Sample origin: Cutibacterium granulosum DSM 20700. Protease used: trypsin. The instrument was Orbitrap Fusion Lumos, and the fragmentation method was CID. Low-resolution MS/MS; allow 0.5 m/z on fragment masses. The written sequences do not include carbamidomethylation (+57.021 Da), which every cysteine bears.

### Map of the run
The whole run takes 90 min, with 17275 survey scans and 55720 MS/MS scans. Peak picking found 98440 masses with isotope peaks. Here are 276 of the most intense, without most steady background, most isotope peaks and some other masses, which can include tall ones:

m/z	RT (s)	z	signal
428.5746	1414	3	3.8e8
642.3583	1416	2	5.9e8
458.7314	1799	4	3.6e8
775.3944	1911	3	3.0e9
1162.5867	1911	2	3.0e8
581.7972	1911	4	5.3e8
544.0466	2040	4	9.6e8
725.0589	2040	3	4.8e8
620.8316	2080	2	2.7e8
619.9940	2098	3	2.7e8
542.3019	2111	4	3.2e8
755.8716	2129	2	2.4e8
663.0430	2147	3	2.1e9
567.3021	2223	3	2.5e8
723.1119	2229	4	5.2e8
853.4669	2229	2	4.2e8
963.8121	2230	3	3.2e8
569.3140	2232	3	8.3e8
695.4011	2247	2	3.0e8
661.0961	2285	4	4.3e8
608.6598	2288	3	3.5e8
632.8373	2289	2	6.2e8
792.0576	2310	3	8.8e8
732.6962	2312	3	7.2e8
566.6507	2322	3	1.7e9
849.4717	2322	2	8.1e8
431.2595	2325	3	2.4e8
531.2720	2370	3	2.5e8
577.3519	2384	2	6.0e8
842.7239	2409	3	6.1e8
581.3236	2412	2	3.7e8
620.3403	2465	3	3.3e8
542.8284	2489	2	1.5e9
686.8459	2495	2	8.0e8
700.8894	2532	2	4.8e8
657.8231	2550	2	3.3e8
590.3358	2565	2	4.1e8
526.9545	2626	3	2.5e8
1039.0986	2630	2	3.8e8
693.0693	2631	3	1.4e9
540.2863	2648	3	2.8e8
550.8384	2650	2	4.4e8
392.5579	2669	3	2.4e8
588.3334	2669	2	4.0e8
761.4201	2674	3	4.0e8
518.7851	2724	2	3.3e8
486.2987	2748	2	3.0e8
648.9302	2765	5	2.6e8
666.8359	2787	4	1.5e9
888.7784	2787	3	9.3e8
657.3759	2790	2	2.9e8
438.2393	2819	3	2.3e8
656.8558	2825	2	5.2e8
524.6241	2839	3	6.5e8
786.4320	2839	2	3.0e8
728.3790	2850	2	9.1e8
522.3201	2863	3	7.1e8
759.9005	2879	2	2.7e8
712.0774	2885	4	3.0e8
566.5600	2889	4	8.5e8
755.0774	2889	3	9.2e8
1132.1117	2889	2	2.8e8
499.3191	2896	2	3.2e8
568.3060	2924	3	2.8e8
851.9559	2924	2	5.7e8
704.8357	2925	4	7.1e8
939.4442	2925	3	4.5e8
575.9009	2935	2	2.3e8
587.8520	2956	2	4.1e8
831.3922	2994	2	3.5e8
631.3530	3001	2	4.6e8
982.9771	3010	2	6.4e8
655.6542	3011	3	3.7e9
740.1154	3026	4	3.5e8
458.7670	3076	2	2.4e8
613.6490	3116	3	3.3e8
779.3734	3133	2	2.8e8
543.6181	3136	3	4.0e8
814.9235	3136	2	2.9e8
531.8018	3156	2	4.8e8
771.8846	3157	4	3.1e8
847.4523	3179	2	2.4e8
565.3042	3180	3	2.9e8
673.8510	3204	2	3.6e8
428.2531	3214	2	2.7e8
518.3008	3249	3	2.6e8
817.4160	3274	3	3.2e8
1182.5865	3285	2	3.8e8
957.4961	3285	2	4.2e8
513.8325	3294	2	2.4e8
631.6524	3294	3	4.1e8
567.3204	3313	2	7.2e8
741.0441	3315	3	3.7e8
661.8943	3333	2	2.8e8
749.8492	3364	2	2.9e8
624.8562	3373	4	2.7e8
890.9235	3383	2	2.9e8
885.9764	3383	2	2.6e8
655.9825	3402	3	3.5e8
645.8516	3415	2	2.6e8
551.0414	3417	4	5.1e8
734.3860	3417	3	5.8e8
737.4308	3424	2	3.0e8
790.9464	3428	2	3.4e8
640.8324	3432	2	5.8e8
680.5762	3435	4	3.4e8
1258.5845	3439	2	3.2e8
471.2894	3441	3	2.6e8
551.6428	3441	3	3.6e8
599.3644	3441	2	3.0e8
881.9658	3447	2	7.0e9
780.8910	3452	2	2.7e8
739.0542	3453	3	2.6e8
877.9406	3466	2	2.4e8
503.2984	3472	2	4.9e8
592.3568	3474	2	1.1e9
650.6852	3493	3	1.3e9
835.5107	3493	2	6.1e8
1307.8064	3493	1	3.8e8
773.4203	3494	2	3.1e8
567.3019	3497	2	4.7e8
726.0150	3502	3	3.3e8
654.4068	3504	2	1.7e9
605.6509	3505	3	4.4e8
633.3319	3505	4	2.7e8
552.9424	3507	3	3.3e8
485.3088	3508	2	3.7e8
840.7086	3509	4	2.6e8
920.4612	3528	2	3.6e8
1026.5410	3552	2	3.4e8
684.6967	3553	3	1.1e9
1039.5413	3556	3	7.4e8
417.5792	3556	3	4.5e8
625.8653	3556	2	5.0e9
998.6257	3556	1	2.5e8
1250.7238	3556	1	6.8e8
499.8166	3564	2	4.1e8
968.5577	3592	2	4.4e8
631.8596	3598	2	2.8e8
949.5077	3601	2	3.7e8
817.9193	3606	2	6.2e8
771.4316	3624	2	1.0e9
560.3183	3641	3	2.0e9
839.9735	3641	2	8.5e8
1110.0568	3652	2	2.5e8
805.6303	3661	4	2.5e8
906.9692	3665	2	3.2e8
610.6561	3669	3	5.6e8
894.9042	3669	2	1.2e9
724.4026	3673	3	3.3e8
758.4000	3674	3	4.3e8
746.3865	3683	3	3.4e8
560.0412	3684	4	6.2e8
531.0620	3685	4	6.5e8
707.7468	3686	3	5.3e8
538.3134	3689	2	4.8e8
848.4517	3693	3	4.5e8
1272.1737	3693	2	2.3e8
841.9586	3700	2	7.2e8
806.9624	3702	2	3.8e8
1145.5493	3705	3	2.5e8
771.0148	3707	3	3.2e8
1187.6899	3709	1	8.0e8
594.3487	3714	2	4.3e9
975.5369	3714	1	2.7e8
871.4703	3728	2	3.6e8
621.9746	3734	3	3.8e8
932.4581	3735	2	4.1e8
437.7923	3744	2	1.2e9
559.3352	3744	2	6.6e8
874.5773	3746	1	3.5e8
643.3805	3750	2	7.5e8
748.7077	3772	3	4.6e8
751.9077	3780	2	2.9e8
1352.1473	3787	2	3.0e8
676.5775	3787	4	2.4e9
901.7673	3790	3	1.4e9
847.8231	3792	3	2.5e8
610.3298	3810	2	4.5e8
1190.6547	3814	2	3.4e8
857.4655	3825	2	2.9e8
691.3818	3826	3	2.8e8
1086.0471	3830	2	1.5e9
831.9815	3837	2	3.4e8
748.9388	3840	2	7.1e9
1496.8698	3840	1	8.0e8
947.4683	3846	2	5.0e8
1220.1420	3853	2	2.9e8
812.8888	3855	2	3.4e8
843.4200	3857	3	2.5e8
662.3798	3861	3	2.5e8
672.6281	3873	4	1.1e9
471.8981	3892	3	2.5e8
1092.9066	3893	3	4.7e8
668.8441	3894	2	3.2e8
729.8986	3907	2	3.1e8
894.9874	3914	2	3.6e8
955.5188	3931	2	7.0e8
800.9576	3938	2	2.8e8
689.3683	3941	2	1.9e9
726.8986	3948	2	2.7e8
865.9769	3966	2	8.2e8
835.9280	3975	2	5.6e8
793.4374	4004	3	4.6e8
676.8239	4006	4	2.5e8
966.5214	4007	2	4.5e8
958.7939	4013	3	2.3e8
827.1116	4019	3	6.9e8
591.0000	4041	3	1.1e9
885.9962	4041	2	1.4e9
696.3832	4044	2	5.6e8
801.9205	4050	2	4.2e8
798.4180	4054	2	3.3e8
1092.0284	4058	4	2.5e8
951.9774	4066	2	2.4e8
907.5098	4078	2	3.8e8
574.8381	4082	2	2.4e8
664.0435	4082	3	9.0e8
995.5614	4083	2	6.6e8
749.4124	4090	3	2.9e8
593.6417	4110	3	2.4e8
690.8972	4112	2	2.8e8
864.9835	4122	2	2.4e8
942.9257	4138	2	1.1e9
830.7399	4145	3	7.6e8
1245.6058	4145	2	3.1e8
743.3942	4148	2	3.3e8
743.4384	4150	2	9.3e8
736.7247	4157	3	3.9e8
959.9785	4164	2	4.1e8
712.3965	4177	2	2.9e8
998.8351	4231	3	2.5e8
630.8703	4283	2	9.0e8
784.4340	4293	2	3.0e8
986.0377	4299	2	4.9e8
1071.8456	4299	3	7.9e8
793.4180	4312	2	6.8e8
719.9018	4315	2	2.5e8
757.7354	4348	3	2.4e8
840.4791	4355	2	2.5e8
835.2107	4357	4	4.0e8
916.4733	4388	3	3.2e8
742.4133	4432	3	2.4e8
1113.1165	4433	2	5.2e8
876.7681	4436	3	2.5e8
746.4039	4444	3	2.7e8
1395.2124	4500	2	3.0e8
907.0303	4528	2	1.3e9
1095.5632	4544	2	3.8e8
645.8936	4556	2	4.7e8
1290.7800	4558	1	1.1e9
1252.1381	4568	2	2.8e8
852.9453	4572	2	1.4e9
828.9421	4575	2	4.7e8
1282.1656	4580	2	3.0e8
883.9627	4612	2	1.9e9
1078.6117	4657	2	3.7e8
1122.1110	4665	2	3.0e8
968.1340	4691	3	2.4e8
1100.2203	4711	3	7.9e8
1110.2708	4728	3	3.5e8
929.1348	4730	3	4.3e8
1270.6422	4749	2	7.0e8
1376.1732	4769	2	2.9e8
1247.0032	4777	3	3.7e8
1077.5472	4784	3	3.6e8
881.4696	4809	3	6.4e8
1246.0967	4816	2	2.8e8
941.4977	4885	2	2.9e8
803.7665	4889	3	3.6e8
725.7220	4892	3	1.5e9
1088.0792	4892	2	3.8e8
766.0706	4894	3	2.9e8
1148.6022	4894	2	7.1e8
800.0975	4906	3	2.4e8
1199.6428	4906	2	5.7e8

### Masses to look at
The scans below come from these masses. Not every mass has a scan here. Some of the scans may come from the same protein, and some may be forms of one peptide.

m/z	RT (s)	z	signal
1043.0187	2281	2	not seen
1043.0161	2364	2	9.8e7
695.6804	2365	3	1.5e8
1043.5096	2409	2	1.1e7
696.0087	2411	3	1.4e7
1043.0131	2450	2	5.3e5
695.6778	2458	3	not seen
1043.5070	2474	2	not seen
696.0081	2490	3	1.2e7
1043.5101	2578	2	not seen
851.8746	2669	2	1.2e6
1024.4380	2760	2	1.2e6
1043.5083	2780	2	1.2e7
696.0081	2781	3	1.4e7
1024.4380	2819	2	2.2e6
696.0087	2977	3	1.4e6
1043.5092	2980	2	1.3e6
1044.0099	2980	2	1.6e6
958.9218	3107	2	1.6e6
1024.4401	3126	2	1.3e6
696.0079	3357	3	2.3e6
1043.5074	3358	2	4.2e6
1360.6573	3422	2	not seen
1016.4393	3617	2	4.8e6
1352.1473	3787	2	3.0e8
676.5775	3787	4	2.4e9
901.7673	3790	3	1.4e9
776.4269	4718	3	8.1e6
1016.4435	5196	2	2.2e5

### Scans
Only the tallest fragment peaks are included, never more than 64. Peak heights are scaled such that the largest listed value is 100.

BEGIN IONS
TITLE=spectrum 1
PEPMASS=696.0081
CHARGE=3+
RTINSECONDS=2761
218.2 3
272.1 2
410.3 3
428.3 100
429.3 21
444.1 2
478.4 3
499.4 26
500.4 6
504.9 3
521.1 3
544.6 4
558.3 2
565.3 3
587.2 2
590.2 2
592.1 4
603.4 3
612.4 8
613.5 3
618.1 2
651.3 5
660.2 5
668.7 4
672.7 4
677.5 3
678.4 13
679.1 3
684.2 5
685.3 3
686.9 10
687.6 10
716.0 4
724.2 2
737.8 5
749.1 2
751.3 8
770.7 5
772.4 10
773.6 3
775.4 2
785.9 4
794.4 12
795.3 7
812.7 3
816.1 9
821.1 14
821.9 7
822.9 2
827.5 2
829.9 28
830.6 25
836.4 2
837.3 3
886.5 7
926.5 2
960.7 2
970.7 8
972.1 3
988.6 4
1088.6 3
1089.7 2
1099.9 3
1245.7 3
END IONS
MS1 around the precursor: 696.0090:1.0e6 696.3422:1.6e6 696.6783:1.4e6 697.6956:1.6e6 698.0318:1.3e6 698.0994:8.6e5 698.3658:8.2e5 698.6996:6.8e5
Top hit: HNIISN(deam)ASCTTNCLAPLAK, probability 0.45 or HNIISNASCTTN(deam)CLAPLAK, probability 0.40
Fragment annotation (top candidate): 428.3 (y4), 829.9 (b15²⁺), 499.4 (y5), 429.3 (y4 M+1), 821.1 (b15-H2O²⁺), 794.4 (b14²⁺), 772.4 (y7), 970.7 (b18²⁺), 612.4 (y6), 886.5 (y8), 500.4 (y5 M+1), 737.8 (b13²⁺), 410.3 (y4-H2O), 478.4 (b4), 218.2 (y2), 613.5 (y6 M+1), 773.6 (y7 M+1), 565.3 (b5), 1088.6 (y10), 1089.7 (y10 M+1)

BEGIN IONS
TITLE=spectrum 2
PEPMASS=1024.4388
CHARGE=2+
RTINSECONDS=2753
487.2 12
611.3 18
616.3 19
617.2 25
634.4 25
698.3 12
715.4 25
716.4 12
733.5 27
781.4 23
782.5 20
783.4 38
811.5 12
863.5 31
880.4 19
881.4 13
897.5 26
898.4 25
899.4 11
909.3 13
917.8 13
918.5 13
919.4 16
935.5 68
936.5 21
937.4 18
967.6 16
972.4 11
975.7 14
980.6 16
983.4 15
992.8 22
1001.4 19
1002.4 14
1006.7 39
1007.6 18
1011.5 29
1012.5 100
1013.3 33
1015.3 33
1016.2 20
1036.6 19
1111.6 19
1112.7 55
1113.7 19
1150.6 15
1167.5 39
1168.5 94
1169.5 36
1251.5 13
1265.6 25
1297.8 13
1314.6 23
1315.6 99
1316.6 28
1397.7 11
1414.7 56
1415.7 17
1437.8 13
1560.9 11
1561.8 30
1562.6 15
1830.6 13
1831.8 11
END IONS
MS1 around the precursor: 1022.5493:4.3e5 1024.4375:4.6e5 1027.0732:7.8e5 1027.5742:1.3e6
Top hit: NVDGTFVM(ox)GVNDGDYDN(deam)AK, probability 0.95
Fragment annotation: 1012.5 (y9), 1315.6 (y12), 1168.5 (y11), 1414.7 (y13), 783.4 (y7), 1169.5 (y11 M+1), 1015.3 (precursor-H2O²⁺), 1013.3 (y9 M+1), 863.5 (b8-NH3), 1561.8 (y14), 1316.6 (y12 M+1), 733.5 (b7), 898.4 (y8), 1265.6 (b12), 617.2 (b6-NH3), 634.4 (b6), 715.4 (b7-H2O), 781.4 (y14²⁺), 1111.6 (y10), 616.3 (b6-H2O), 880.4 (b8 or y8-H2O), 1036.6 (b10), 611.3 (y5), 1415.7 (y13 M+1), 919.4 (b9-H2O), 967.6 (y18²⁺), 1150.6 (b11), 1562.6 (y14 M+1), 1830.6 (b17), 1437.8 (b14), 487.2 (b5), 1831.8 (b17 M+1), 899.4 (y8 M+1)

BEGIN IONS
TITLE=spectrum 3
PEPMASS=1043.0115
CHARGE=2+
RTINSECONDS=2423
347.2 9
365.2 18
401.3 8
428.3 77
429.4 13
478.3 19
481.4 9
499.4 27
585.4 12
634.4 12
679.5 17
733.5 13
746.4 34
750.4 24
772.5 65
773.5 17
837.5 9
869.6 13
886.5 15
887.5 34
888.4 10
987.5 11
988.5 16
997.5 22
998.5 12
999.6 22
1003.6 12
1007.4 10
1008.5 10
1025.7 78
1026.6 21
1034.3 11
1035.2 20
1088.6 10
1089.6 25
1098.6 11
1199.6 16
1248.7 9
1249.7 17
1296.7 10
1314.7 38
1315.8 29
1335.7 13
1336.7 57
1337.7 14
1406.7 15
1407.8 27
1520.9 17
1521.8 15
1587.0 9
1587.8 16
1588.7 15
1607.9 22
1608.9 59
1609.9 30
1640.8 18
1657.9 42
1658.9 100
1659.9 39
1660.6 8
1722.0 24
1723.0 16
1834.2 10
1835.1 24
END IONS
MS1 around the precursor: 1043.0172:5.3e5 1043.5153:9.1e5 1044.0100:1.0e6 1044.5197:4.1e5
Top hit: HNIISNASCTTNCLAPLAK, probability 0.99
Fragment annotation: 428.3 (y4), 772.5 (y7), 1657.9 (b15), 499.4 (y5), 750.4 (b7), 997.5 (b9), 1607.9 (y15), 478.3 (b4), 1640.8 (b15-NH3), 365.2 (b3), 1520.9 (y14), 679.5 (b6), 773.5 (y7 M+1), 1199.6 (b11), 1406.7 (y13), 886.5 (y8), 1521.8 (y14 M+1), 733.5 (b7-NH3), 1335.7 (y12), 429.4 (y4 M+1), 998.5 (b9 M+1), 1034.3 (precursor-H2O²⁺), 987.5 (y9), 1098.6 (b10), 1296.7 (b12-NH3), 1088.6 (y10), 347.2 (b3-H2O), 837.5 (b8), 1248.7 (y11), 481.4 (y5-H2O)

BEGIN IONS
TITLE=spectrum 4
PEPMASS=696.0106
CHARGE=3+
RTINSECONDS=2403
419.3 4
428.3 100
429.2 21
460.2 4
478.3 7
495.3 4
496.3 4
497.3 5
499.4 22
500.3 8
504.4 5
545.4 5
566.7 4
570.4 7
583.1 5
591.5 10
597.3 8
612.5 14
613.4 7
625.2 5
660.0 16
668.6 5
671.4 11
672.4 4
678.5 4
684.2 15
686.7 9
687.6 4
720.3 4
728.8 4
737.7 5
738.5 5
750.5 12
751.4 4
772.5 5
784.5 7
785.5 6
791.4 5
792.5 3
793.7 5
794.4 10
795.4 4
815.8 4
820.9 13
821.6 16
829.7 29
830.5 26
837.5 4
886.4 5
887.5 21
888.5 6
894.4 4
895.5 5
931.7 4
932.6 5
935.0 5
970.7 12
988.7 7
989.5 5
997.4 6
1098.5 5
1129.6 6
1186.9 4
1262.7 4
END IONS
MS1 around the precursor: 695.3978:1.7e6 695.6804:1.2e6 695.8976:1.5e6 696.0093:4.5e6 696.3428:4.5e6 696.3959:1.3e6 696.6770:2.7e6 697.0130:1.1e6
Compared with scan 3, the neutral mass is about 1.00 Da heavier. Shared peaks include scan 3's b4, b7, b8, b9, b10, y4, y5 and y7.
Top hit: HNIISNASCTTN(deam)CLAPLAK, probability 0.98
Fragment annotation: 428.3 (y4), 829.7 (b15²⁺), 499.4 (y5), 887.5 (y8), 429.2 (y4 M+1), 660.0 (y12-H2O²⁺), 612.5 (y6), 820.9 (b15-H2O²⁺), 970.7 (b18²⁺), 750.5 (b7), 591.5 (b11-H2O²⁺), 794.4 (b14²⁺), 500.3 (y5 M+1), 478.3 (b4), 613.4 (y6 M+1), 888.5 (y8 M+1), 997.4 (b9), 935.0 (b17²⁺), 545.4 (y10²⁺), 772.5 (y7), 1098.5 (b10), 837.5 (b8), 751.4 (b7 M+1), 419.3 (b8²⁺)

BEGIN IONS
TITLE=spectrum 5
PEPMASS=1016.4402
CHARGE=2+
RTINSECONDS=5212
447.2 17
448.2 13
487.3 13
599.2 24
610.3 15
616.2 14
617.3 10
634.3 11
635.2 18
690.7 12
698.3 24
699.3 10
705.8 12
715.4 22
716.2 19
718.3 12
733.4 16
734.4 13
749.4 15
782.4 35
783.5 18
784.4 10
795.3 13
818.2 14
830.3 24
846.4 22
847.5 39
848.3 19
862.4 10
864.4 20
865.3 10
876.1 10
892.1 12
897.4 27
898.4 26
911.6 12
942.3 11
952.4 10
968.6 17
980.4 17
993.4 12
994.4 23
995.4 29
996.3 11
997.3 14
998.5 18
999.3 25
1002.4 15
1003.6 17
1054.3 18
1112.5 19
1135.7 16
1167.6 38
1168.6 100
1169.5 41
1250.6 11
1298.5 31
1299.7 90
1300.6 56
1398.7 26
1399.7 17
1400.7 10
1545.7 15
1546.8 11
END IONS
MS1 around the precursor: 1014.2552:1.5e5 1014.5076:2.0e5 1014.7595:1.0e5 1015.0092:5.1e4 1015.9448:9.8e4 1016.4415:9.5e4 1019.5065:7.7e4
Compared with scan 2, this peptide measures about 16.00 Da lighter. Recurring here: scan 2's b5, b6, b7 and y11. Shifted by that mass: that scan's y12 to 1299.7, y13 to 1398.7, y14 to 1545.7.
Top hit: NVDGTFVMGVN(deam)DGDYDNAK, probability 0.85
Fragment annotation: 1168.6 (y11), 1299.7 (y12), 1300.6 (y12 M+1), 1169.5 (y11 M+1), 847.5 (b8-NH3), 782.4 (y7), 995.4 (y9-NH3), 897.4 (y8), 1398.7 (y13), 846.4 (b8-H2O), 715.4 (b7-H2O), 864.4 (b8), 848.3 (b8-NH3 M+1), 783.5 (y7 M+1), 1399.7 (y13 M+1), 1003.6 (b10-NH3), 447.2 (y4), 733.4 (b7), 1135.7 (b11), 610.3 (y5), 1545.7 (y14), 487.3 (b5), 1546.8 (y14 M+1), 1250.6 (b12), 634.3 (b6), 996.3 (y9-NH3 M+1), 865.3 (b8 M+1)

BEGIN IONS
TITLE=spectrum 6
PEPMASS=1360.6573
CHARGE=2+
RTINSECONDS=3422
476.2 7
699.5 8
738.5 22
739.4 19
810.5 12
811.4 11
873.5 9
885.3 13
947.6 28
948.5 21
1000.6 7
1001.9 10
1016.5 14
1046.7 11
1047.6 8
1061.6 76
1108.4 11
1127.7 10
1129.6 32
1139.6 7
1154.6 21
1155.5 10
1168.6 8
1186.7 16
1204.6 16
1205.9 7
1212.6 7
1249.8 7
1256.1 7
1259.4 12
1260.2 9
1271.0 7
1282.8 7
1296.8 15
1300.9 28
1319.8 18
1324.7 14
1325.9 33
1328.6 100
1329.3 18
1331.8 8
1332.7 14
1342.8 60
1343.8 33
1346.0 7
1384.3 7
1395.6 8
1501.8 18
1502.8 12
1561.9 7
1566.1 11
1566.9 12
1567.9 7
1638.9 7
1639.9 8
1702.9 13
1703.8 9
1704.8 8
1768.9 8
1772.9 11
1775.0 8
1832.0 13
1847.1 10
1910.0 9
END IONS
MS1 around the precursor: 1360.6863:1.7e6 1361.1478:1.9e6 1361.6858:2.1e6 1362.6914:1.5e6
Top hit: VLNDEFGIEHGIM(ox)TTVHAYTGDQR as its M+1 isotope, probability 0.90
Fragment annotation: 1129.6 (y10-H2O), 947.6 (y8), 1154.6 (b10), 948.5 (y8 M+1), 739.4 (y6), 1296.8 (a12), 1324.7 (b12), 1832.0 (y16), 1702.9 (y15), 810.5 (y7), 1046.7 (y9), 1772.9 (b16), 1155.5 (b10 M+1), 1910.0 (b17), 1703.8 (y15 M+1), 1047.6 (y9 M+1), 1395.6 (y12), 1000.6 (b9-NH3), 1139.6 (y20²⁺)

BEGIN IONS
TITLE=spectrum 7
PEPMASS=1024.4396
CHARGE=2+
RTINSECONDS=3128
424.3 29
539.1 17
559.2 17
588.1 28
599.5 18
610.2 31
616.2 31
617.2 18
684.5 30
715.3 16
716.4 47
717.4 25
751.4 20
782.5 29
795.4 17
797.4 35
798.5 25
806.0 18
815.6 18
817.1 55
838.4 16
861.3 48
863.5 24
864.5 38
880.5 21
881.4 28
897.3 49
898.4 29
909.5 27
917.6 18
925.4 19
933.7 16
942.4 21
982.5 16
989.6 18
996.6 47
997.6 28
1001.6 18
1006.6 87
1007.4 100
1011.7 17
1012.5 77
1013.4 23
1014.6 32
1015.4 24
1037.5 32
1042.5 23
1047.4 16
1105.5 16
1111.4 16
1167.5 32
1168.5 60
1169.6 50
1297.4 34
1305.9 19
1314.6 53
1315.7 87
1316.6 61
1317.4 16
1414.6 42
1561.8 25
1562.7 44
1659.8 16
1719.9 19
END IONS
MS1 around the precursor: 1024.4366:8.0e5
The same precursor as scan 2, but 6 min later. A modification may sit on another residue here, which would move the fragments between the two sites. Shared peaks include that scan's y9, y10, y11, y12, y13 and y14.
Top hit: NVDGTFVM(ox)GVN(deam)DGDYDNAK, probability 0.85 or NVDGTFVM(ox)GVNDGDYDN(deam)AK, probability 0.05
Fragment annotation (top candidate): 1315.7 (y12), 1012.5 (y9), 1316.6 (y12 M+1), 1168.5 (y11), 1169.6 (y11 M+1), 897.3 (y8), 716.4 (b7-NH3), 1414.6 (y13), 610.2 (y5), 616.2 (b6-H2O), 898.4 (y8 M+1), 782.5 (y7), 717.4 (b7-NH3 M+1), 1561.8 (y14), 863.5 (b8-NH3), 1013.4 (y9 M+1), 880.5 (b8), 1719.9 (y16), 1111.4 (y10), 715.3 (b7-H2O)

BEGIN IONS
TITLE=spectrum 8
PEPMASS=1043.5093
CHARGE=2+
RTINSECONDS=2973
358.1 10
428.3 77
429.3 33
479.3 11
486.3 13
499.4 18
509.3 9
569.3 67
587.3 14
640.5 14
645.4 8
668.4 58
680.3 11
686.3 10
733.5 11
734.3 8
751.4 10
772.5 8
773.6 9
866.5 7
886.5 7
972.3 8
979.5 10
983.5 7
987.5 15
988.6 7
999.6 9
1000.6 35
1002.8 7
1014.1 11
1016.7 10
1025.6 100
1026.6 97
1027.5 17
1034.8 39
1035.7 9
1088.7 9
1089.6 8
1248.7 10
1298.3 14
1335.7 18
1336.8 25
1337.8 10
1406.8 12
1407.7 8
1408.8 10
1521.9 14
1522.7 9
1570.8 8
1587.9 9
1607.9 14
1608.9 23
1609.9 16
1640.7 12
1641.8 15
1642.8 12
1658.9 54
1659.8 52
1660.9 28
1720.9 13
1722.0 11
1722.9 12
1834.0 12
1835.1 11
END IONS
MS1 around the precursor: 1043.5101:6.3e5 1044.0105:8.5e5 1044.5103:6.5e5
The same neutral mass as scan 4, in a different charge state, but 10 min later. A modification may sit on another residue here, which would move the fragments between the two sites. Recurring here: that scan's y4, y5 and y7.
Top hit: HN(deam)IISNASCTTNCLAPLAK, probability 0.85 or HNIISN(deam)ASCTTNCLAPLAK, probability 0.10
Fragment annotation (top candidate): 428.3 (y4), 668.4 (y12²⁺), 1658.9 (b15), 1659.8 (b15 M+1), 1034.8 (precursor-H2O²⁺), 499.4 (y5), 1335.7 (y12), 987.5 (y9), 1641.8 (b15-NH3), 1607.9 (y15), 1720.9 (y16), 1406.8 (y13), 1642.8 (b15-NH3 M+1), 1640.7 (b15-H2O), 1834.0 (y17), 1722.0 (y16 M+1), 733.5 (b7-H2O), 680.3 (b6), 479.3 (b4), 1835.1 (y17 M+1), 1248.7 (y11), 751.4 (b7), 1088.7 (y10), 1587.9 (b14), 1570.8 (b14-NH3), 1407.7 (y13 M+1), 772.5 (y7), 1089.6 (y10 M+1), 988.6 (y9 M+1), 886.5 (y8)

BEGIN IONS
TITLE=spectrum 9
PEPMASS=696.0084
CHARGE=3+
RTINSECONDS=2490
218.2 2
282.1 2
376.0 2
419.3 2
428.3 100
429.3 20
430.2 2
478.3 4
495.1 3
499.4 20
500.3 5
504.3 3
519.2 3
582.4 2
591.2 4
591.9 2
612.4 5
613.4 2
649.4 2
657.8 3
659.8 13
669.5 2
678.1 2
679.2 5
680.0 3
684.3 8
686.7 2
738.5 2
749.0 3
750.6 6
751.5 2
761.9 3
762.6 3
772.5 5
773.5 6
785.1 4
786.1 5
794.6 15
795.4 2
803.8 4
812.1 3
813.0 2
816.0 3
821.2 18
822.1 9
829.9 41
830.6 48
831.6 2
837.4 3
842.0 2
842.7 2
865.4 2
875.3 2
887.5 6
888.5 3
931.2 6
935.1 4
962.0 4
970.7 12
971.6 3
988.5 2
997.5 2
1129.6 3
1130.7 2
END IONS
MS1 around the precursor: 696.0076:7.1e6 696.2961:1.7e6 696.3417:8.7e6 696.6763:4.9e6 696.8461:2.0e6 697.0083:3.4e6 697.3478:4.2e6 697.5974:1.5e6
Same neutral mass as scan 8, at another charge, but 8 min earlier. A modification may sit on another residue here, which would move the fragments between the two sites. Shared peaks include that scan's y4, y5 and y7.
Top hit: HNIISNASCTTN(deam)CLAPLAK, probability 0.98
Fragment annotation: 428.3 (y4), 829.9 (b15²⁺), 499.4 (y5), 429.3 (y4 M+1), 821.2 (b15-H2O²⁺), 794.6 (b14²⁺), 659.8 (y12-H2O²⁺), 970.7 (b18²⁺), 887.5 (y8), 772.5 (y7), 500.3 (y5 M+1), 612.4 (y6), 478.3 (b4), 935.1 (b17²⁺), 888.5 (y8 M+1), 657.8 (b12²⁺), 837.4 (b8), 988.5 (y9), 613.4 (y6 M+1), 997.5 (b9), 218.2 (y2)

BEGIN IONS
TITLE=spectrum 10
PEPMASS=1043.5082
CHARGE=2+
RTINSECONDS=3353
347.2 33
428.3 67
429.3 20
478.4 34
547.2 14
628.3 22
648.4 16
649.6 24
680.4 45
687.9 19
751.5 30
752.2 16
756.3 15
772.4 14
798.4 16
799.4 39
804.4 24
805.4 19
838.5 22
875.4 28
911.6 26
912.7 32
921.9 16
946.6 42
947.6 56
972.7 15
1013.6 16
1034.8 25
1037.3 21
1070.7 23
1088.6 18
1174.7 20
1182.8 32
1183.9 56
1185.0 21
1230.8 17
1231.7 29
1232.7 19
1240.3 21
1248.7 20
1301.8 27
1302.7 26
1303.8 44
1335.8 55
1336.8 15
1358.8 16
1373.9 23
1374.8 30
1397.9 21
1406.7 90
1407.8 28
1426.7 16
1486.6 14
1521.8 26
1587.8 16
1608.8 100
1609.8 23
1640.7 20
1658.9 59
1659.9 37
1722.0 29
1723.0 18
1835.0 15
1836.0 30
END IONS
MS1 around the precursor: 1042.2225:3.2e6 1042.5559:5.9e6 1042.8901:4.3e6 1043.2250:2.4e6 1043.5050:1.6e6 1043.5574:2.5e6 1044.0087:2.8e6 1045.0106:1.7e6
Same neutral mass as scan 9, at another charge, but 14 min later. A modification may sit on another residue here, which would move the fragments between the two sites. Recurring here: scan 9's b4, y4 and y7.
Top hit: HNIISN(deam)ASCTTNCLAPLAK, probability 0.99
Fragment annotation: 1608.8 (y15), 1406.7 (y13), 428.3 (y4), 1658.9 (b15), 1335.8 (y12), 680.4 (b6), 1659.9 (b15 M+1), 478.4 (b4), 347.2 (b3-H2O), 751.5 (b7), 1722.0 (y16), 1231.7 (y11-NH3), 1407.8 (y13 M+1), 1521.8 (y14), 1034.8 (precursor-H2O²⁺), 1070.7 (y10-H2O), 1609.8 (y15 M+1), 838.5 (b8), 1640.7 (b15-H2O), 429.3 (y4 M+1), 1248.7 (y11), 1232.7 (y11-NH3 M+1), 1723.0 (y16 M+1), 1088.6 (y10), 1587.8 (b14), 1835.0 (y17), 1336.8 (y12 M+1), 772.4 (y7)

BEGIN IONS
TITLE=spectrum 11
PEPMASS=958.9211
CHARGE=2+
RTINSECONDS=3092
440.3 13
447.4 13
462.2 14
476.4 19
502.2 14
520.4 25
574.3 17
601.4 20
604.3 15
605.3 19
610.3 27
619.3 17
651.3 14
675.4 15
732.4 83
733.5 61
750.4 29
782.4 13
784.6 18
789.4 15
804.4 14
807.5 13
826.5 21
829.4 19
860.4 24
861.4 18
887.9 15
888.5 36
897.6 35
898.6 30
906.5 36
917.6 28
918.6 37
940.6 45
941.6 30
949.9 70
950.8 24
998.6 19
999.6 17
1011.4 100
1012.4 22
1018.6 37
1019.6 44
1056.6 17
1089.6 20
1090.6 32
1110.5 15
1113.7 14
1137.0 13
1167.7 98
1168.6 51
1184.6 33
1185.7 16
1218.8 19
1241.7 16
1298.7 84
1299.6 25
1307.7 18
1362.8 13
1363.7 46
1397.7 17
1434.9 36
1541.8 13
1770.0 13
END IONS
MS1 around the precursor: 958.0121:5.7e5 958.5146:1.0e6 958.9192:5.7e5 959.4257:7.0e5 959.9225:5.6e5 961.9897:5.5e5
Against scan 5, the neutral mass is about 115.04 Da lighter. The peaks in common include scan 5's y4, y5, y7 and y8.
Top hit: VDGTFVMGVNDGDYDNAK, probability 0.99
Fragment annotation: 1011.4 (y9), 1167.7 (y11), 1298.7 (y12), 732.4 (b7-H2O), 949.9 (precursor-H2O²⁺), 1168.6 (y11 M+1), 888.5 (b9-H2O), 906.5 (b9), 897.6 (y8), 750.4 (b7), 610.3 (y5), 520.4 (b5), 1299.6 (y12 M+1), 1012.4 (y9 M+1), 601.4 (b6-H2O), 1307.7 (b13), 619.3 (b6), 1397.7 (y13), 789.4 (b8-H2O), 1110.5 (y10), 502.2 (b5-H2O), 447.4 (y4), 782.4 (y7), 807.5 (b8)

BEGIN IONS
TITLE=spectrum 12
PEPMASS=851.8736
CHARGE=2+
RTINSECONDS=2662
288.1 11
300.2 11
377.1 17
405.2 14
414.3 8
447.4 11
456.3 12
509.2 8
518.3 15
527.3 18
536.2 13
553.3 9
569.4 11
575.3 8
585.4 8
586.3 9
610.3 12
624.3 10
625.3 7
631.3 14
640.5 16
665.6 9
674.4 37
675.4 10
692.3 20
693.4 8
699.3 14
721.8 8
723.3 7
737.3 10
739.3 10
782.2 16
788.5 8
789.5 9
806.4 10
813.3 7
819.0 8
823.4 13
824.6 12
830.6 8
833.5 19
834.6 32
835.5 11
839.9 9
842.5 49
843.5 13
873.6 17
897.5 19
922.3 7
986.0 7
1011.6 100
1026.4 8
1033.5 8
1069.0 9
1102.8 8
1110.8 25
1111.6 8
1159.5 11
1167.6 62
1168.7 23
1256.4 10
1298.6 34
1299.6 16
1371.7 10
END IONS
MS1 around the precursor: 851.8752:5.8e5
Against scan 11, the neutral mass is about 214.10 Da lighter. The peaks in common include that scan's y4, y5, y7, y8, y9, y11 and y12. Moved by the same mass: scan 11's b6 to 405.2 (b4 here), b7 to 536.2 (b5 here), b9 to 692.3 (b7 here).
Top hit: GTFVMGVNDGDYDNAK, probability 0.99
Fragment annotation: 1011.6 (y9), 1167.6 (y11), 842.5 (precursor-H2O²⁺), 674.4 (b7-H2O), 1298.6 (y12), 1168.7 (y11 M+1), 692.3 (b7), 897.5 (y8), 1299.6 (y12 M+1), 782.2 (y7), 518.3 (b5-H2O), 405.2 (b4), 699.3 (y13²⁺), 536.2 (b5), 823.4 (y15²⁺), 610.3 (y5), 447.4 (y4), 288.1 (b3-H2O), 675.4 (b7-H2O M+1), 1256.4 (b12), 1371.7 (b13), 806.4 (b8), 789.5 (b8-NH3), 693.4 (b7 M+1), 788.5 (b8-H2O), 575.3 (b6-H2O)

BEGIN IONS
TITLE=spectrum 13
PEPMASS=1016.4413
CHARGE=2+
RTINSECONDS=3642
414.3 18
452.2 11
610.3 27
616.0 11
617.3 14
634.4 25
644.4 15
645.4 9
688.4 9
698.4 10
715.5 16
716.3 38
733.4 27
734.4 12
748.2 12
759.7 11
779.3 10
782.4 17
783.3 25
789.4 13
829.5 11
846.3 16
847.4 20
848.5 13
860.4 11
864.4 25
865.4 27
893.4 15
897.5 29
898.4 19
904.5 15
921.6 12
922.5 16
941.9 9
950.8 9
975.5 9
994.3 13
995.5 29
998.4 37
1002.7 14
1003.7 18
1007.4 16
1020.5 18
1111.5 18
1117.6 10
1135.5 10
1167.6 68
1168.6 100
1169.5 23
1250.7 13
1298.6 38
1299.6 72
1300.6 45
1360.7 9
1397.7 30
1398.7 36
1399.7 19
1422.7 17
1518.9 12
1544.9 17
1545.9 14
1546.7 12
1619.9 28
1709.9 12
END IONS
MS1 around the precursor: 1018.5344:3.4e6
Same precursor as scan 5, but 26 min earlier. Recurring here: that scan's b11, b12, y5, y7, y8, y11, y12 and y13.
Top hit: NVDGTFVMGVN(deam)DGDYDNAK, probability 0.98
Fragment annotation: 1168.6 (y11), 1299.6 (y12), 1300.6 (y12 M+1), 716.3 (b7-NH3), 1398.7 (y13), 897.5 (y8), 733.4 (b7), 610.3 (y5), 634.4 (b6), 864.4 (b8), 1169.5 (y11 M+1), 847.4 (b8-NH3), 898.4 (y8 M+1), 1399.7 (y13 M+1), 1020.5 (b10), 1111.5 (y10), 782.4 (y7), 1422.7 (b14), 1007.4 (precursor-H2O²⁺), 715.5 (b7-H2O), 904.5 (b9-NH3), 893.4 (a9), 617.3 (b6-NH3), 1250.7 (b12), 848.5 (b8-NH3 M+1), 734.4 (b7 M+1), 1117.6 (b11-H2O), 1135.5 (b11)

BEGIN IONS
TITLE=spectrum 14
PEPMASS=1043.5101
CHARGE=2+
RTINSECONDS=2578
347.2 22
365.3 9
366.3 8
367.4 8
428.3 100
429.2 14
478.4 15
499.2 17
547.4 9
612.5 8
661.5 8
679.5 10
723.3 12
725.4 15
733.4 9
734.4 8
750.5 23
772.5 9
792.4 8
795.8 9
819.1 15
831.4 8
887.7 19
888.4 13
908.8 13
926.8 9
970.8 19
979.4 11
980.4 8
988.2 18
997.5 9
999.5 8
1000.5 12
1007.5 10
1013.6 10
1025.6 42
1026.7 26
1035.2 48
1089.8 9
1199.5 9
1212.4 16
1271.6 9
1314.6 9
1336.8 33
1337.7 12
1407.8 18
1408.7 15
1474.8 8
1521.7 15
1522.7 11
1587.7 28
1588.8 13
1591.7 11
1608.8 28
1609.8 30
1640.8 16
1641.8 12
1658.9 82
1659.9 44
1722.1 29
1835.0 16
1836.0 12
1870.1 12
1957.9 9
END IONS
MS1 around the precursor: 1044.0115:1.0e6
The same precursor as scan 8, but 7 min earlier. A modification may sit on another residue here, which would move the fragments between the two sites. Recurring here: scan 8's b14, b15, y4 and y7.
Top hit: HNIISNASCTTN(deam)CLAPLAK, probability 0.99
Fragment annotation: 428.3 (y4), 1658.9 (b15), 1659.9 (b15 M+1), 1336.8 (y12), 1609.8 (y15 M+1), 1722.1 (y16), 1608.8 (y15), 1587.7 (b14), 750.5 (b7), 347.2 (b3-H2O), 887.7 (y8), 970.8 (b18²⁺ or y9-H2O), 1407.8 (y13), 499.2 (y5 or b9²⁺), 1835.0 (y17), 1640.8 (b15-H2O), 478.4 (b4), 1408.7 (y13 M+1), 1521.7 (y14), 429.2 (y4 M+1), 1588.8 (b14 M+1), 1337.7 (y12 M+1), 1836.0 (y17 M+1), 1522.7 (y14 M+1), 979.4 (b9-H2O), 679.5 (b6), 772.5 (y7), 1314.6 (b12), 733.4 (b7-NH3), 365.3 (b3), 1199.5 (b11), 997.5 (b9), 1089.8 (y10), 547.4 (b5-H2O), 661.5 (b6-H2O), 612.5 (y6), 980.4 (b9-H2O M+1), 1474.8 (b13)

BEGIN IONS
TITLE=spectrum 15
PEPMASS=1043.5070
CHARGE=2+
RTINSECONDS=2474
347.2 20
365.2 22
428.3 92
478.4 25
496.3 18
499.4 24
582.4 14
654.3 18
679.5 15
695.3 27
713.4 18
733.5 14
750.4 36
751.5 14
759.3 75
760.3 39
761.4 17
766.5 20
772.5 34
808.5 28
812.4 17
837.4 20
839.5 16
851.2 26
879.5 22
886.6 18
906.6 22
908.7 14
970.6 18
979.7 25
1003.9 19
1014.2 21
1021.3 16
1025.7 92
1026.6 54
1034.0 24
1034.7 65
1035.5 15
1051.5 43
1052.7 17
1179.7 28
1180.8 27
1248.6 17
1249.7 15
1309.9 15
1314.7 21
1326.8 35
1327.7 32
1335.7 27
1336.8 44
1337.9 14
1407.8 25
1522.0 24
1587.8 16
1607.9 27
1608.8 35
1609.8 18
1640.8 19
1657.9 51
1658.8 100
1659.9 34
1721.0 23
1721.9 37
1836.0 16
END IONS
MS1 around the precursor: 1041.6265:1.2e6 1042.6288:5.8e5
The same precursor as scan 10, but 15 min earlier. A modification may sit on another residue here, which would move the fragments between the two sites. The peaks in common include scan 10's b4, b14, b15, y4, y7, y15 and y16.
Top hit: HNIISNASCTTN(deam)CLAPLAK, probability 0.90
Fragment annotation: 1658.8 (b15), 428.3 (y4), 1034.7 (precursor-H2O²⁺), 1336.8 (y12), 1721.9 (y16), 750.4 (b7), 1608.8 (y15), 772.5 (y7), 1659.9 (b15 M+1), 478.4 (b4), 1407.8 (y13), 499.4 (y5), 365.2 (b3), 1314.7 (b12), 837.4 (b8), 347.2 (b3-H2O), 1640.8 (b15-H2O), 970.6 (y9-H2O or b18²⁺), 1609.8 (y15 M+1), 1587.8 (b14), 1249.7 (y11), 679.5 (b6), 751.5 (b7 M+1), 733.5 (b7-NH3), 1337.9 (y12 M+1)

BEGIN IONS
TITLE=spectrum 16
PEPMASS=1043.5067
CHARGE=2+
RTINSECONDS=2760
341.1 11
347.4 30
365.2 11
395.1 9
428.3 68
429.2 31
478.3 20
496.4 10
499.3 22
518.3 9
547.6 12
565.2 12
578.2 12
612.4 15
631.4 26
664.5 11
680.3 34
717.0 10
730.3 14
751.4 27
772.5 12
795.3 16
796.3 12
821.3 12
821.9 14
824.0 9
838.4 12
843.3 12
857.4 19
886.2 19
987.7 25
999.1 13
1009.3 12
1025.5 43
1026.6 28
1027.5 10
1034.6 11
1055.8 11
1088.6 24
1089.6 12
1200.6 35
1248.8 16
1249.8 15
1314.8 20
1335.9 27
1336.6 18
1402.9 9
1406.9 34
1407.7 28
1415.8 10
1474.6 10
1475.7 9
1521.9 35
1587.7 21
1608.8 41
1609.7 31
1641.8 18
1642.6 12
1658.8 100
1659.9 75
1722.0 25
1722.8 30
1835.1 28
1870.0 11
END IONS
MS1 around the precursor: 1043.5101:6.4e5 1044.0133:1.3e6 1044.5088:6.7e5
The same precursor as scan 15, but 5 min later. A modification may sit on another residue here, which would move the fragments between the two sites. The peaks in common include that scan's b12, b14, b15, y4, y5, y7, y15 and y16.
Top hit: HNIISN(deam)ASCTTNCLAPLAK, probability 0.98
Fragment annotation: 1658.8 (b15), 1659.9 (b15 M+1), 428.3 (y4), 1608.8 (y15), 1521.9 (y14), 1200.6 (b11), 680.3 (b6), 1406.9 (y13), 1609.7 (y15 M+1), 347.4 (b3-H2O), 1407.7 (y13 M+1), 1835.1 (y17), 1335.9 (y12), 751.4 (b7), 1722.0 (y16), 987.7 (y9), 1088.6 (y10), 499.3 (y5), 1587.7 (b14), 478.3 (b4), 1314.8 (b12), 1641.8 (b15-NH3), 1248.8 (y11), 1249.8 (y11 M+1), 612.4 (y6), 1089.6 (y10 M+1), 1642.6 (b15-NH3 M+1), 565.2 (b5), 838.4 (b8), 772.5 (y7), 1034.6 (precursor-H2O²⁺), 365.2 (b3), 1474.6 (b13), 1475.7 (b13 M+1)

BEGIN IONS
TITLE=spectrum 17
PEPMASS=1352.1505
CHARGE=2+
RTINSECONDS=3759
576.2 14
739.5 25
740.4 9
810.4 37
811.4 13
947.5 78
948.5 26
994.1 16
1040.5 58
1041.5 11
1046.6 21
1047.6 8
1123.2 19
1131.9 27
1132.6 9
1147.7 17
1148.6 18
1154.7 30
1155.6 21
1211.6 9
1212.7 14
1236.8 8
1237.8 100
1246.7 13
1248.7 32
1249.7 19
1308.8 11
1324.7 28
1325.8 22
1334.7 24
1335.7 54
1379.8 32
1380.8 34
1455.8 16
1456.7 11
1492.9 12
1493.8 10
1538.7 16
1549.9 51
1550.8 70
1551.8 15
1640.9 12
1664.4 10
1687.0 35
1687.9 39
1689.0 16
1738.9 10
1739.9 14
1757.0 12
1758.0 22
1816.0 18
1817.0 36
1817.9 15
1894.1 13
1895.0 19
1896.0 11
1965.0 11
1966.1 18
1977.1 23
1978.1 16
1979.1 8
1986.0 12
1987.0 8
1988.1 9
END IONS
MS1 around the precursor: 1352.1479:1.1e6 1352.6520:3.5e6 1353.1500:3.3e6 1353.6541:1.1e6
Top hit: VLNDEFGIEHGIMTTVHAYTGDQR, probability 0.99
Fragment annotation: 947.5 (y8), 1549.9 (y14), 1687.9 (y15 M+1), 810.4 (y7), 1687.0 (y15), 1248.7 (y11), 1379.8 (y12), 1154.7 (b10), 1324.7 (b12), 1131.9 (y20²⁺), 948.5 (y8 M+1), 739.5 (y6), 1325.8 (b12 M+1), 1046.6 (y9), 1155.6 (b10 M+1), 1249.7 (y11 M+1), 1895.0 (b17 M+1), 1816.0 (y16), 1147.7 (y10), 1455.8 (b13), 1739.9 (b16-NH3), 811.4 (y7 M+1), 1894.1 (b17), 1986.0 (y18), 1757.0 (b16), 1492.9 (y13), 1640.9 (b15-NH3), 1456.7 (b13 M+1), 1965.0 (b18), 1493.8 (y13 M+1), 740.4 (y6 M+1), 1211.6 (b11), 1047.6 (y9 M+1), 1987.0 (y18 M+1)

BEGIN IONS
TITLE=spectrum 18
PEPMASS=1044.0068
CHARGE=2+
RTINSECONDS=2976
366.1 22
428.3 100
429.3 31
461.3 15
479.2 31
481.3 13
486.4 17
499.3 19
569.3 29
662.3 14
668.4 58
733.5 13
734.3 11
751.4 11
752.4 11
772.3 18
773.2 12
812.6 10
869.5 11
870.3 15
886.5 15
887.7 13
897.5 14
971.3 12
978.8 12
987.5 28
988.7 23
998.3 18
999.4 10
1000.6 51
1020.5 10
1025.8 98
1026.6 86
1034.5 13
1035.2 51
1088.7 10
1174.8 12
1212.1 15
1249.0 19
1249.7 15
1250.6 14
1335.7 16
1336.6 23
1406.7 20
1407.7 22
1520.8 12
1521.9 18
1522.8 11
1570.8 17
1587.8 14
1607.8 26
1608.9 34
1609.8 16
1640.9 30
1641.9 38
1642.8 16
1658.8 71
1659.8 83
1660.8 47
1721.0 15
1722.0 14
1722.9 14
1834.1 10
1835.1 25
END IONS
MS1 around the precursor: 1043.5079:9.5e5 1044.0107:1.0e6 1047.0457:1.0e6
Top hit: HN(deam)IISNASCTTNCLAPLAK as its M+1 isotope, probability 0.90
Fragment annotation: 428.3 (y4), 1659.8 (b15 M+1), 1658.8 (b15), 668.4 (y12²⁺), 479.2 (b4), 429.3 (y4 M+1), 1640.9 (b15-H2O), 987.5 (y9), 1607.8 (y15), 366.1 (b3), 1406.7 (y13), 499.3 (y5), 772.3 (y7), 998.3 (b9), 1570.8 (b14-NH3), 1335.7 (y12), 461.3 (b4-H2O), 1721.0 (y16), 886.5 (y8), 1587.8 (b14), 1722.0 (y16 M+1), 662.3 (b6-H2O), 481.3 (y5-H2O), 1034.5 (precursor-H2O²⁺), 733.5 (b7-H2O), 1520.8 (y14), 751.4 (b7), 1834.1 (y17), 999.4 (b9 M+1), 1088.7 (y10)

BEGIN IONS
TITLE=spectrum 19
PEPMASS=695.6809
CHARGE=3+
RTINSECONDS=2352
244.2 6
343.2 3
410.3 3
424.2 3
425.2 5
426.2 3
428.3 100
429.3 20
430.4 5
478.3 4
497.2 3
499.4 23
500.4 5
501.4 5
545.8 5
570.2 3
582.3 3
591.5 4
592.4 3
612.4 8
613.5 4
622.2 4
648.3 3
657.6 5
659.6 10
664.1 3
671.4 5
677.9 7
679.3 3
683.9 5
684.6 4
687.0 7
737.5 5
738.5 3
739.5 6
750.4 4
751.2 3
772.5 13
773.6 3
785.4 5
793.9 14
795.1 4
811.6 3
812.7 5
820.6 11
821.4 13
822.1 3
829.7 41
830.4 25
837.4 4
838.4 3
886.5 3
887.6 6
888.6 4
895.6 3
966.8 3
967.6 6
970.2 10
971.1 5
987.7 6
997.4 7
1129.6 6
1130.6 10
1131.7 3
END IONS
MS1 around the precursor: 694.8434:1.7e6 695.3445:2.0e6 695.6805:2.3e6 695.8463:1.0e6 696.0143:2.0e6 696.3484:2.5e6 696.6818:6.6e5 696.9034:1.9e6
Same neutral mass as scan 3, in a different charge state. Recurring here: scan 3's b7, b8, b9, y4, y5, y7, y8 and y9.
Top hit: HNIISNASCTTNCLAPLAK, probability 0.99
Fragment annotation: 428.3 (y4), 829.7 (b15²⁺), 499.4 (y5), 429.3 (y4 M+1), 793.9 (b14²⁺), 772.5 (y7), 821.4 (b15-NH3²⁺), 820.6 (b15-H2O²⁺), 970.2 (b18²⁺), 612.4 (y6), 997.4 (b9), 987.7 (y9), 500.4 (y5 M+1), 737.5 (b13²⁺), 750.4 (b7), 837.4 (b8), 478.3 (b4), 613.5 (y6 M+1), 886.5 (y8), 773.6 (y7 M+1), 679.3 (b6), 751.2 (b7 M+1)

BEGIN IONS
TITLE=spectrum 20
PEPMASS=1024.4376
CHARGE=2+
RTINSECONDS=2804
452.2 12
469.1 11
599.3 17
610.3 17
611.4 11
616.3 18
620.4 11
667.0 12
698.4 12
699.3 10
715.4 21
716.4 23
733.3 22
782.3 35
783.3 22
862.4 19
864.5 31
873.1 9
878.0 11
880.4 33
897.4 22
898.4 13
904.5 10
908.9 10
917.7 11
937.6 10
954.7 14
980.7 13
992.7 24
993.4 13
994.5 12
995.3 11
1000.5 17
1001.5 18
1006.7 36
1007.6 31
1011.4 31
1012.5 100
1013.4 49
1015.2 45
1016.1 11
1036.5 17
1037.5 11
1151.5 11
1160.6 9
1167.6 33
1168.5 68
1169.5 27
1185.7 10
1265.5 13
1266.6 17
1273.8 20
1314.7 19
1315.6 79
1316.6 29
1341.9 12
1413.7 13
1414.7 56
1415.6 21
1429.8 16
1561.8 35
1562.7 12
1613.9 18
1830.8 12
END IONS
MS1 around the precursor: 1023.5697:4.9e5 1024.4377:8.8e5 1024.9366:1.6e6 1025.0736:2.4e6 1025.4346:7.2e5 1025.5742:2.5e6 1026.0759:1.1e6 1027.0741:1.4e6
The same precursor as scan 2. A modification may sit on another residue here, which would move the fragments between the two sites. The peaks in common include scan 2's b7, b10, b17, y9, y11, y12, y13 and y14.
Top hit: NVDGTFVM(ox)GVN(deam)DGDYDNAK, probability 0.60 or NVDGTFVM(ox)GVNDGDYDN(deam)AK, probability 0.35
Fragment annotation (top candidate): 1012.5 (y9), 1315.6 (y12), 1168.5 (y11), 1414.7 (y13), 1013.4 (y9 M+1), 1015.2 (precursor-H2O²⁺), 782.3 (y7), 1561.8 (y14), 880.4 (b8), 1316.6 (y12 M+1), 1169.5 (y11 M+1), 716.4 (b7-NH3), 783.3 (y7 M+1), 733.3 (b7), 897.4 (y8), 715.4 (b7-H2O), 1415.6 (y13 M+1), 862.4 (b8-H2O), 616.3 (b6-H2O), 1266.6 (b12), 610.3 (y5), 1036.5 (b10), 898.4 (y8 M+1), 1562.7 (y14 M+1), 1830.8 (b17), 1151.5 (b11), 469.1 (b5-H2O), 1037.5 (b10 M+1)

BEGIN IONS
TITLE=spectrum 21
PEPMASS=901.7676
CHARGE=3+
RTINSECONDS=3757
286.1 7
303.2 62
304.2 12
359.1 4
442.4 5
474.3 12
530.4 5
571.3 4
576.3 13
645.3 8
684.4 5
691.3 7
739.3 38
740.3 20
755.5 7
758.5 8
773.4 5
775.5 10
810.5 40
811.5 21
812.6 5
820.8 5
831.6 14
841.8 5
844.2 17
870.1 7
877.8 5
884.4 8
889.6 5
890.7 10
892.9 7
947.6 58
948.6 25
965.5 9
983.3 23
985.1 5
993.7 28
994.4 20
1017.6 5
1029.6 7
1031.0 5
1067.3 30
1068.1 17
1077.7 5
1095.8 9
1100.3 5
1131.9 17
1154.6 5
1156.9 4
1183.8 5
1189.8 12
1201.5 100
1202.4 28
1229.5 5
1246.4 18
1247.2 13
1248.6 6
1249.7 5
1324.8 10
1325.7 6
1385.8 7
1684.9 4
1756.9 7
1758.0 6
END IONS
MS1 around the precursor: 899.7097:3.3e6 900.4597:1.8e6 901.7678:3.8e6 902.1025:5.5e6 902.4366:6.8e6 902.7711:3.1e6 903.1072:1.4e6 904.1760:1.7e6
Same neutral mass as scan 17, at another charge and at about the same time. The peaks in common include that scan's b10, b12, b16, y6, y7, y11 and y20²⁺.
Top hit: VLNDEFGIEHGIMTTVHAYTGDQR, probability 0.99
Fragment annotation: 1201.5 (b22²⁺), 303.2 (y2), 947.6 (b17²⁺ or y8), 810.5 (y7), 739.3 (y6), 1067.3 (y19²⁺), 993.7 (y18²⁺), 983.3 (b18²⁺), 811.5 (y7 M+1), 740.3 (y6 M+1), 1246.4 (y22²⁺), 1131.9 (y20²⁺), 844.2 (y15²⁺), 576.3 (y5), 474.3 (y8²⁺), 775.5 (b7 or y14²⁺), 1324.8 (b12), 758.5 (b7-NH3), 870.1 (b16-H2O²⁺), 1756.9 (b16), 1029.6 (y9-NH3), 1248.6 (y11), 1758.0 (b16 M+1), 1325.7 (b12 M+1), 1249.7 (y11 M+1), 1154.6 (b10), 442.4 (b4), 1017.6 (b9), 571.3 (b5)

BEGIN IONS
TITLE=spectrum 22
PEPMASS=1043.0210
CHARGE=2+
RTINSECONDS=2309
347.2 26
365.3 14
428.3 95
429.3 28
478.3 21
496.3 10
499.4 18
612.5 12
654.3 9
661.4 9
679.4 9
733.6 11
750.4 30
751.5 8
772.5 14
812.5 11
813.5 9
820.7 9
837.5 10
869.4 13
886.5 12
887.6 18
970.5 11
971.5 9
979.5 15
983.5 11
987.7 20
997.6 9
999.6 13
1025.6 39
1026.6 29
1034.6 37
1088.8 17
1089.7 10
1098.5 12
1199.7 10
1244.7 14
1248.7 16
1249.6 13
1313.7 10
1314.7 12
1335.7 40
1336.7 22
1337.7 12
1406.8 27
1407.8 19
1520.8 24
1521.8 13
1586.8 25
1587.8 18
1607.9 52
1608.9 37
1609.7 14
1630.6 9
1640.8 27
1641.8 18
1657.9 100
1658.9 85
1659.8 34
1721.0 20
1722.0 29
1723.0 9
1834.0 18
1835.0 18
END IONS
Same neutral mass as scan 19, in a different charge state. Shared peaks include that scan's b8, b9, y4, y5, y6, y7, y8 and y9.
Top hit: HNIISNASCTTNCLAPLAK, probability 0.99
Fragment annotation: 1657.9 (b15), 428.3 (y4), 1658.9 (b15 M+1), 1607.9 (y15), 1335.7 (y12), 1608.9 (y15 M+1), 750.4 (b7), 429.3 (y4 M+1), 1406.8 (y13), 1640.8 (b15-NH3), 347.2 (b3-H2O), 1586.8 (b14), 1520.8 (y14), 1336.7 (y12 M+1), 478.3 (b4), 1721.0 (y16), 987.7 (y9), 1407.8 (y13 M+1), 1641.8 (b15-NH3 M+1), 1834.0 (y17), 1835.0 (y17 M+1), 1587.8 (b14 M+1), 499.4 (y5), 1088.8 (y10), 1248.7 (y11), 979.5 (b9-H2O), 365.3 (b3), 772.5 (y7), 1249.6 (y11 M+1), 1521.8 (y14 M+1), 886.5 (y8), 1098.5 (b10), 612.5 (y6), 837.5 (b8), 1313.7 (b12), 1199.7 (b11), 1089.7 (y10 M+1), 997.6 (b9), 661.4 (b6-H2O), 679.4 (b6), 751.5 (b7 M+1)

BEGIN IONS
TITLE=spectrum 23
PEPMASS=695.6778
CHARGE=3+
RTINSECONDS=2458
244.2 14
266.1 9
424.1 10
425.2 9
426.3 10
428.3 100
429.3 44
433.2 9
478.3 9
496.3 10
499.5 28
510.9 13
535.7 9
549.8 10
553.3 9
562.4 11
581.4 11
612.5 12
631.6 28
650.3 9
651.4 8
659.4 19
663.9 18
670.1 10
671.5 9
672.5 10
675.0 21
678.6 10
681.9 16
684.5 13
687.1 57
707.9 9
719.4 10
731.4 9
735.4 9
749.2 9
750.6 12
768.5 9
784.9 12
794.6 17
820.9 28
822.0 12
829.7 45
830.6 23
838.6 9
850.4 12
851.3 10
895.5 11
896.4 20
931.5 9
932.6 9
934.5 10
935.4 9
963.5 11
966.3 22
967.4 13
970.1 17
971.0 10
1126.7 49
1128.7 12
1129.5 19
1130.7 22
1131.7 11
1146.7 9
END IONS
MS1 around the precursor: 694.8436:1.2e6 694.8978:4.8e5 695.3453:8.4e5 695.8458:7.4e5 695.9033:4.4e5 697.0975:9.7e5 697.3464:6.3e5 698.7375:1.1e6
Same neutral mass as scan 3, at another charge. Recurring here: that scan's b4, b7 and y4.
Top hit: HNIISNASCTTNCLAPLAK, probability 0.90
Fragment annotation: 428.3 (y4), 829.7 (b15²⁺), 499.5 (y5 or b9²⁺), 970.1 (b18²⁺), 612.5 (y6), 750.6 (b7), 934.5 (b17²⁺), 549.8 (b10²⁺), 478.3 (b4)

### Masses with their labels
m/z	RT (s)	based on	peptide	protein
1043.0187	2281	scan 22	HNIISNASCTTNCLAPLAK	Glyceraldehyde-3-phosphate dehydrogenase (U1EWK7)
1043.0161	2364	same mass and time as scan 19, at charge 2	HNIISNASCTTNCLAPLAK	Glyceraldehyde-3-phosphate dehydrogenase (U1EWK7)
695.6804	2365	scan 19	HNIISNASCTTNCLAPLAK	Glyceraldehyde-3-phosphate dehydrogenase (U1EWK7)
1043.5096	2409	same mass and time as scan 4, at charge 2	HNIISNASCTTN(deam)CLAPLAK	Glyceraldehyde-3-phosphate dehydrogenase (U1EWK7)
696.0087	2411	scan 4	HNIISNASCTTN(deam)CLAPLAK	Glyceraldehyde-3-phosphate dehydrogenase (U1EWK7)
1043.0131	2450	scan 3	HNIISNASCTTNCLAPLAK	Glyceraldehyde-3-phosphate dehydrogenase (U1EWK7)
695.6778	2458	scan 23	HNIISNASCTTNCLAPLAK	Glyceraldehyde-3-phosphate dehydrogenase (U1EWK7)
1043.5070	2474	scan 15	HNIISNASCTTN(deam)CLAPLAK	Glyceraldehyde-3-phosphate dehydrogenase (U1EWK7)
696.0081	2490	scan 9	HNIISNASCTTN(deam)CLAPLAK	Glyceraldehyde-3-phosphate dehydrogenase (U1EWK7)
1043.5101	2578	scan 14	HNIISNASCTTN(deam)CLAPLAK	Glyceraldehyde-3-phosphate dehydrogenase (U1EWK7)
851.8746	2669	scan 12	GTFVMGVNDGDYDNAK	Glyceraldehyde-3-phosphate dehydrogenase (U1EWK7)
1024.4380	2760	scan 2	NVDGTFVM(ox)GVNDGDYDN(deam)AK	Glyceraldehyde-3-phosphate dehydrogenase (U1EWK7)
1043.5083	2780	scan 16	HNIISN(deam)ASCTTNCLAPLAK	Glyceraldehyde-3-phosphate dehydrogenase (U1EWK7)
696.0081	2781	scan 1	HNIISN(deam)ASCTTNCLAPLAK (site uncertain)	Glyceraldehyde-3-phosphate dehydrogenase (U1EWK7)
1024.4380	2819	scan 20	NVDGTFVM(ox)GVN(deam)DGDYDNAK (site uncertain)	Glyceraldehyde-3-phosphate dehydrogenase (U1EWK7)
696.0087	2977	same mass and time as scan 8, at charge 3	HN(deam)IISNASCTTNCLAPLAK (site uncertain)	Glyceraldehyde-3-phosphate dehydrogenase (U1EWK7)
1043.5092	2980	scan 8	HN(deam)IISNASCTTNCLAPLAK (site uncertain)	Glyceraldehyde-3-phosphate dehydrogenase (U1EWK7)
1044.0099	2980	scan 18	HN(deam)IISNASCTTNCLAPLAK as its M+1 isotope	Glyceraldehyde-3-phosphate dehydrogenase (U1EWK7)
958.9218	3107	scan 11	VDGTFVMGVNDGDYDNAK	Glyceraldehyde-3-phosphate dehydrogenase (U1EWK7)
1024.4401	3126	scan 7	NVDGTFVM(ox)GVN(deam)DGDYDNAK (site uncertain)	Glyceraldehyde-3-phosphate dehydrogenase (U1EWK7)
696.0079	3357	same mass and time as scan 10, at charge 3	HNIISN(deam)ASCTTNCLAPLAK	Glyceraldehyde-3-phosphate dehydrogenase (U1EWK7)
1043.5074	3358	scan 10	HNIISN(deam)ASCTTNCLAPLAK	Glyceraldehyde-3-phosphate dehydrogenase (U1EWK7)
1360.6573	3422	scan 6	VLNDEFGIEHGIM(ox)TTVHAYTGDQR as its M+1 isotope	Glyceraldehyde-3-phosphate dehydrogenase (U1EWK7)
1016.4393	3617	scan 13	NVDGTFVMGVN(deam)DGDYDNAK	Glyceraldehyde-3-phosphate dehydrogenase (U1EWK7)
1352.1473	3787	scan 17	VLNDEFGIEHGIMTTVHAYTGDQR	Glyceraldehyde-3-phosphate dehydrogenase (U1EWK7)
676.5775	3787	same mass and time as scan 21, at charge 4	VLNDEFGIEHGIMTTVHAYTGDQR	Glyceraldehyde-3-phosphate dehydrogenase (U1EWK7)
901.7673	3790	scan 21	VLNDEFGIEHGIMTTVHAYTGDQR	Glyceraldehyde-3-phosphate dehydrogenase (U1EWK7)
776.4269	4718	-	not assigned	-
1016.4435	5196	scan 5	NVDGTFVMGVN(deam)DGDYDNAK	Glyceraldehyde-3-phosphate dehydrogenase (U1EWK7)

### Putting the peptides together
- Scans 1, 2, 3, 4, 5, 6, 7, 8, 9, 10, 11, 12, 13, 14, 15, 16, 17, 18, 19, 20, 21, 22 and 23: 5 peptides of Glyceraldehyde-3-phosphate dehydrogenase (H641_06730, U1EWK7). These scans cover residues 126-187 of its 335 residues.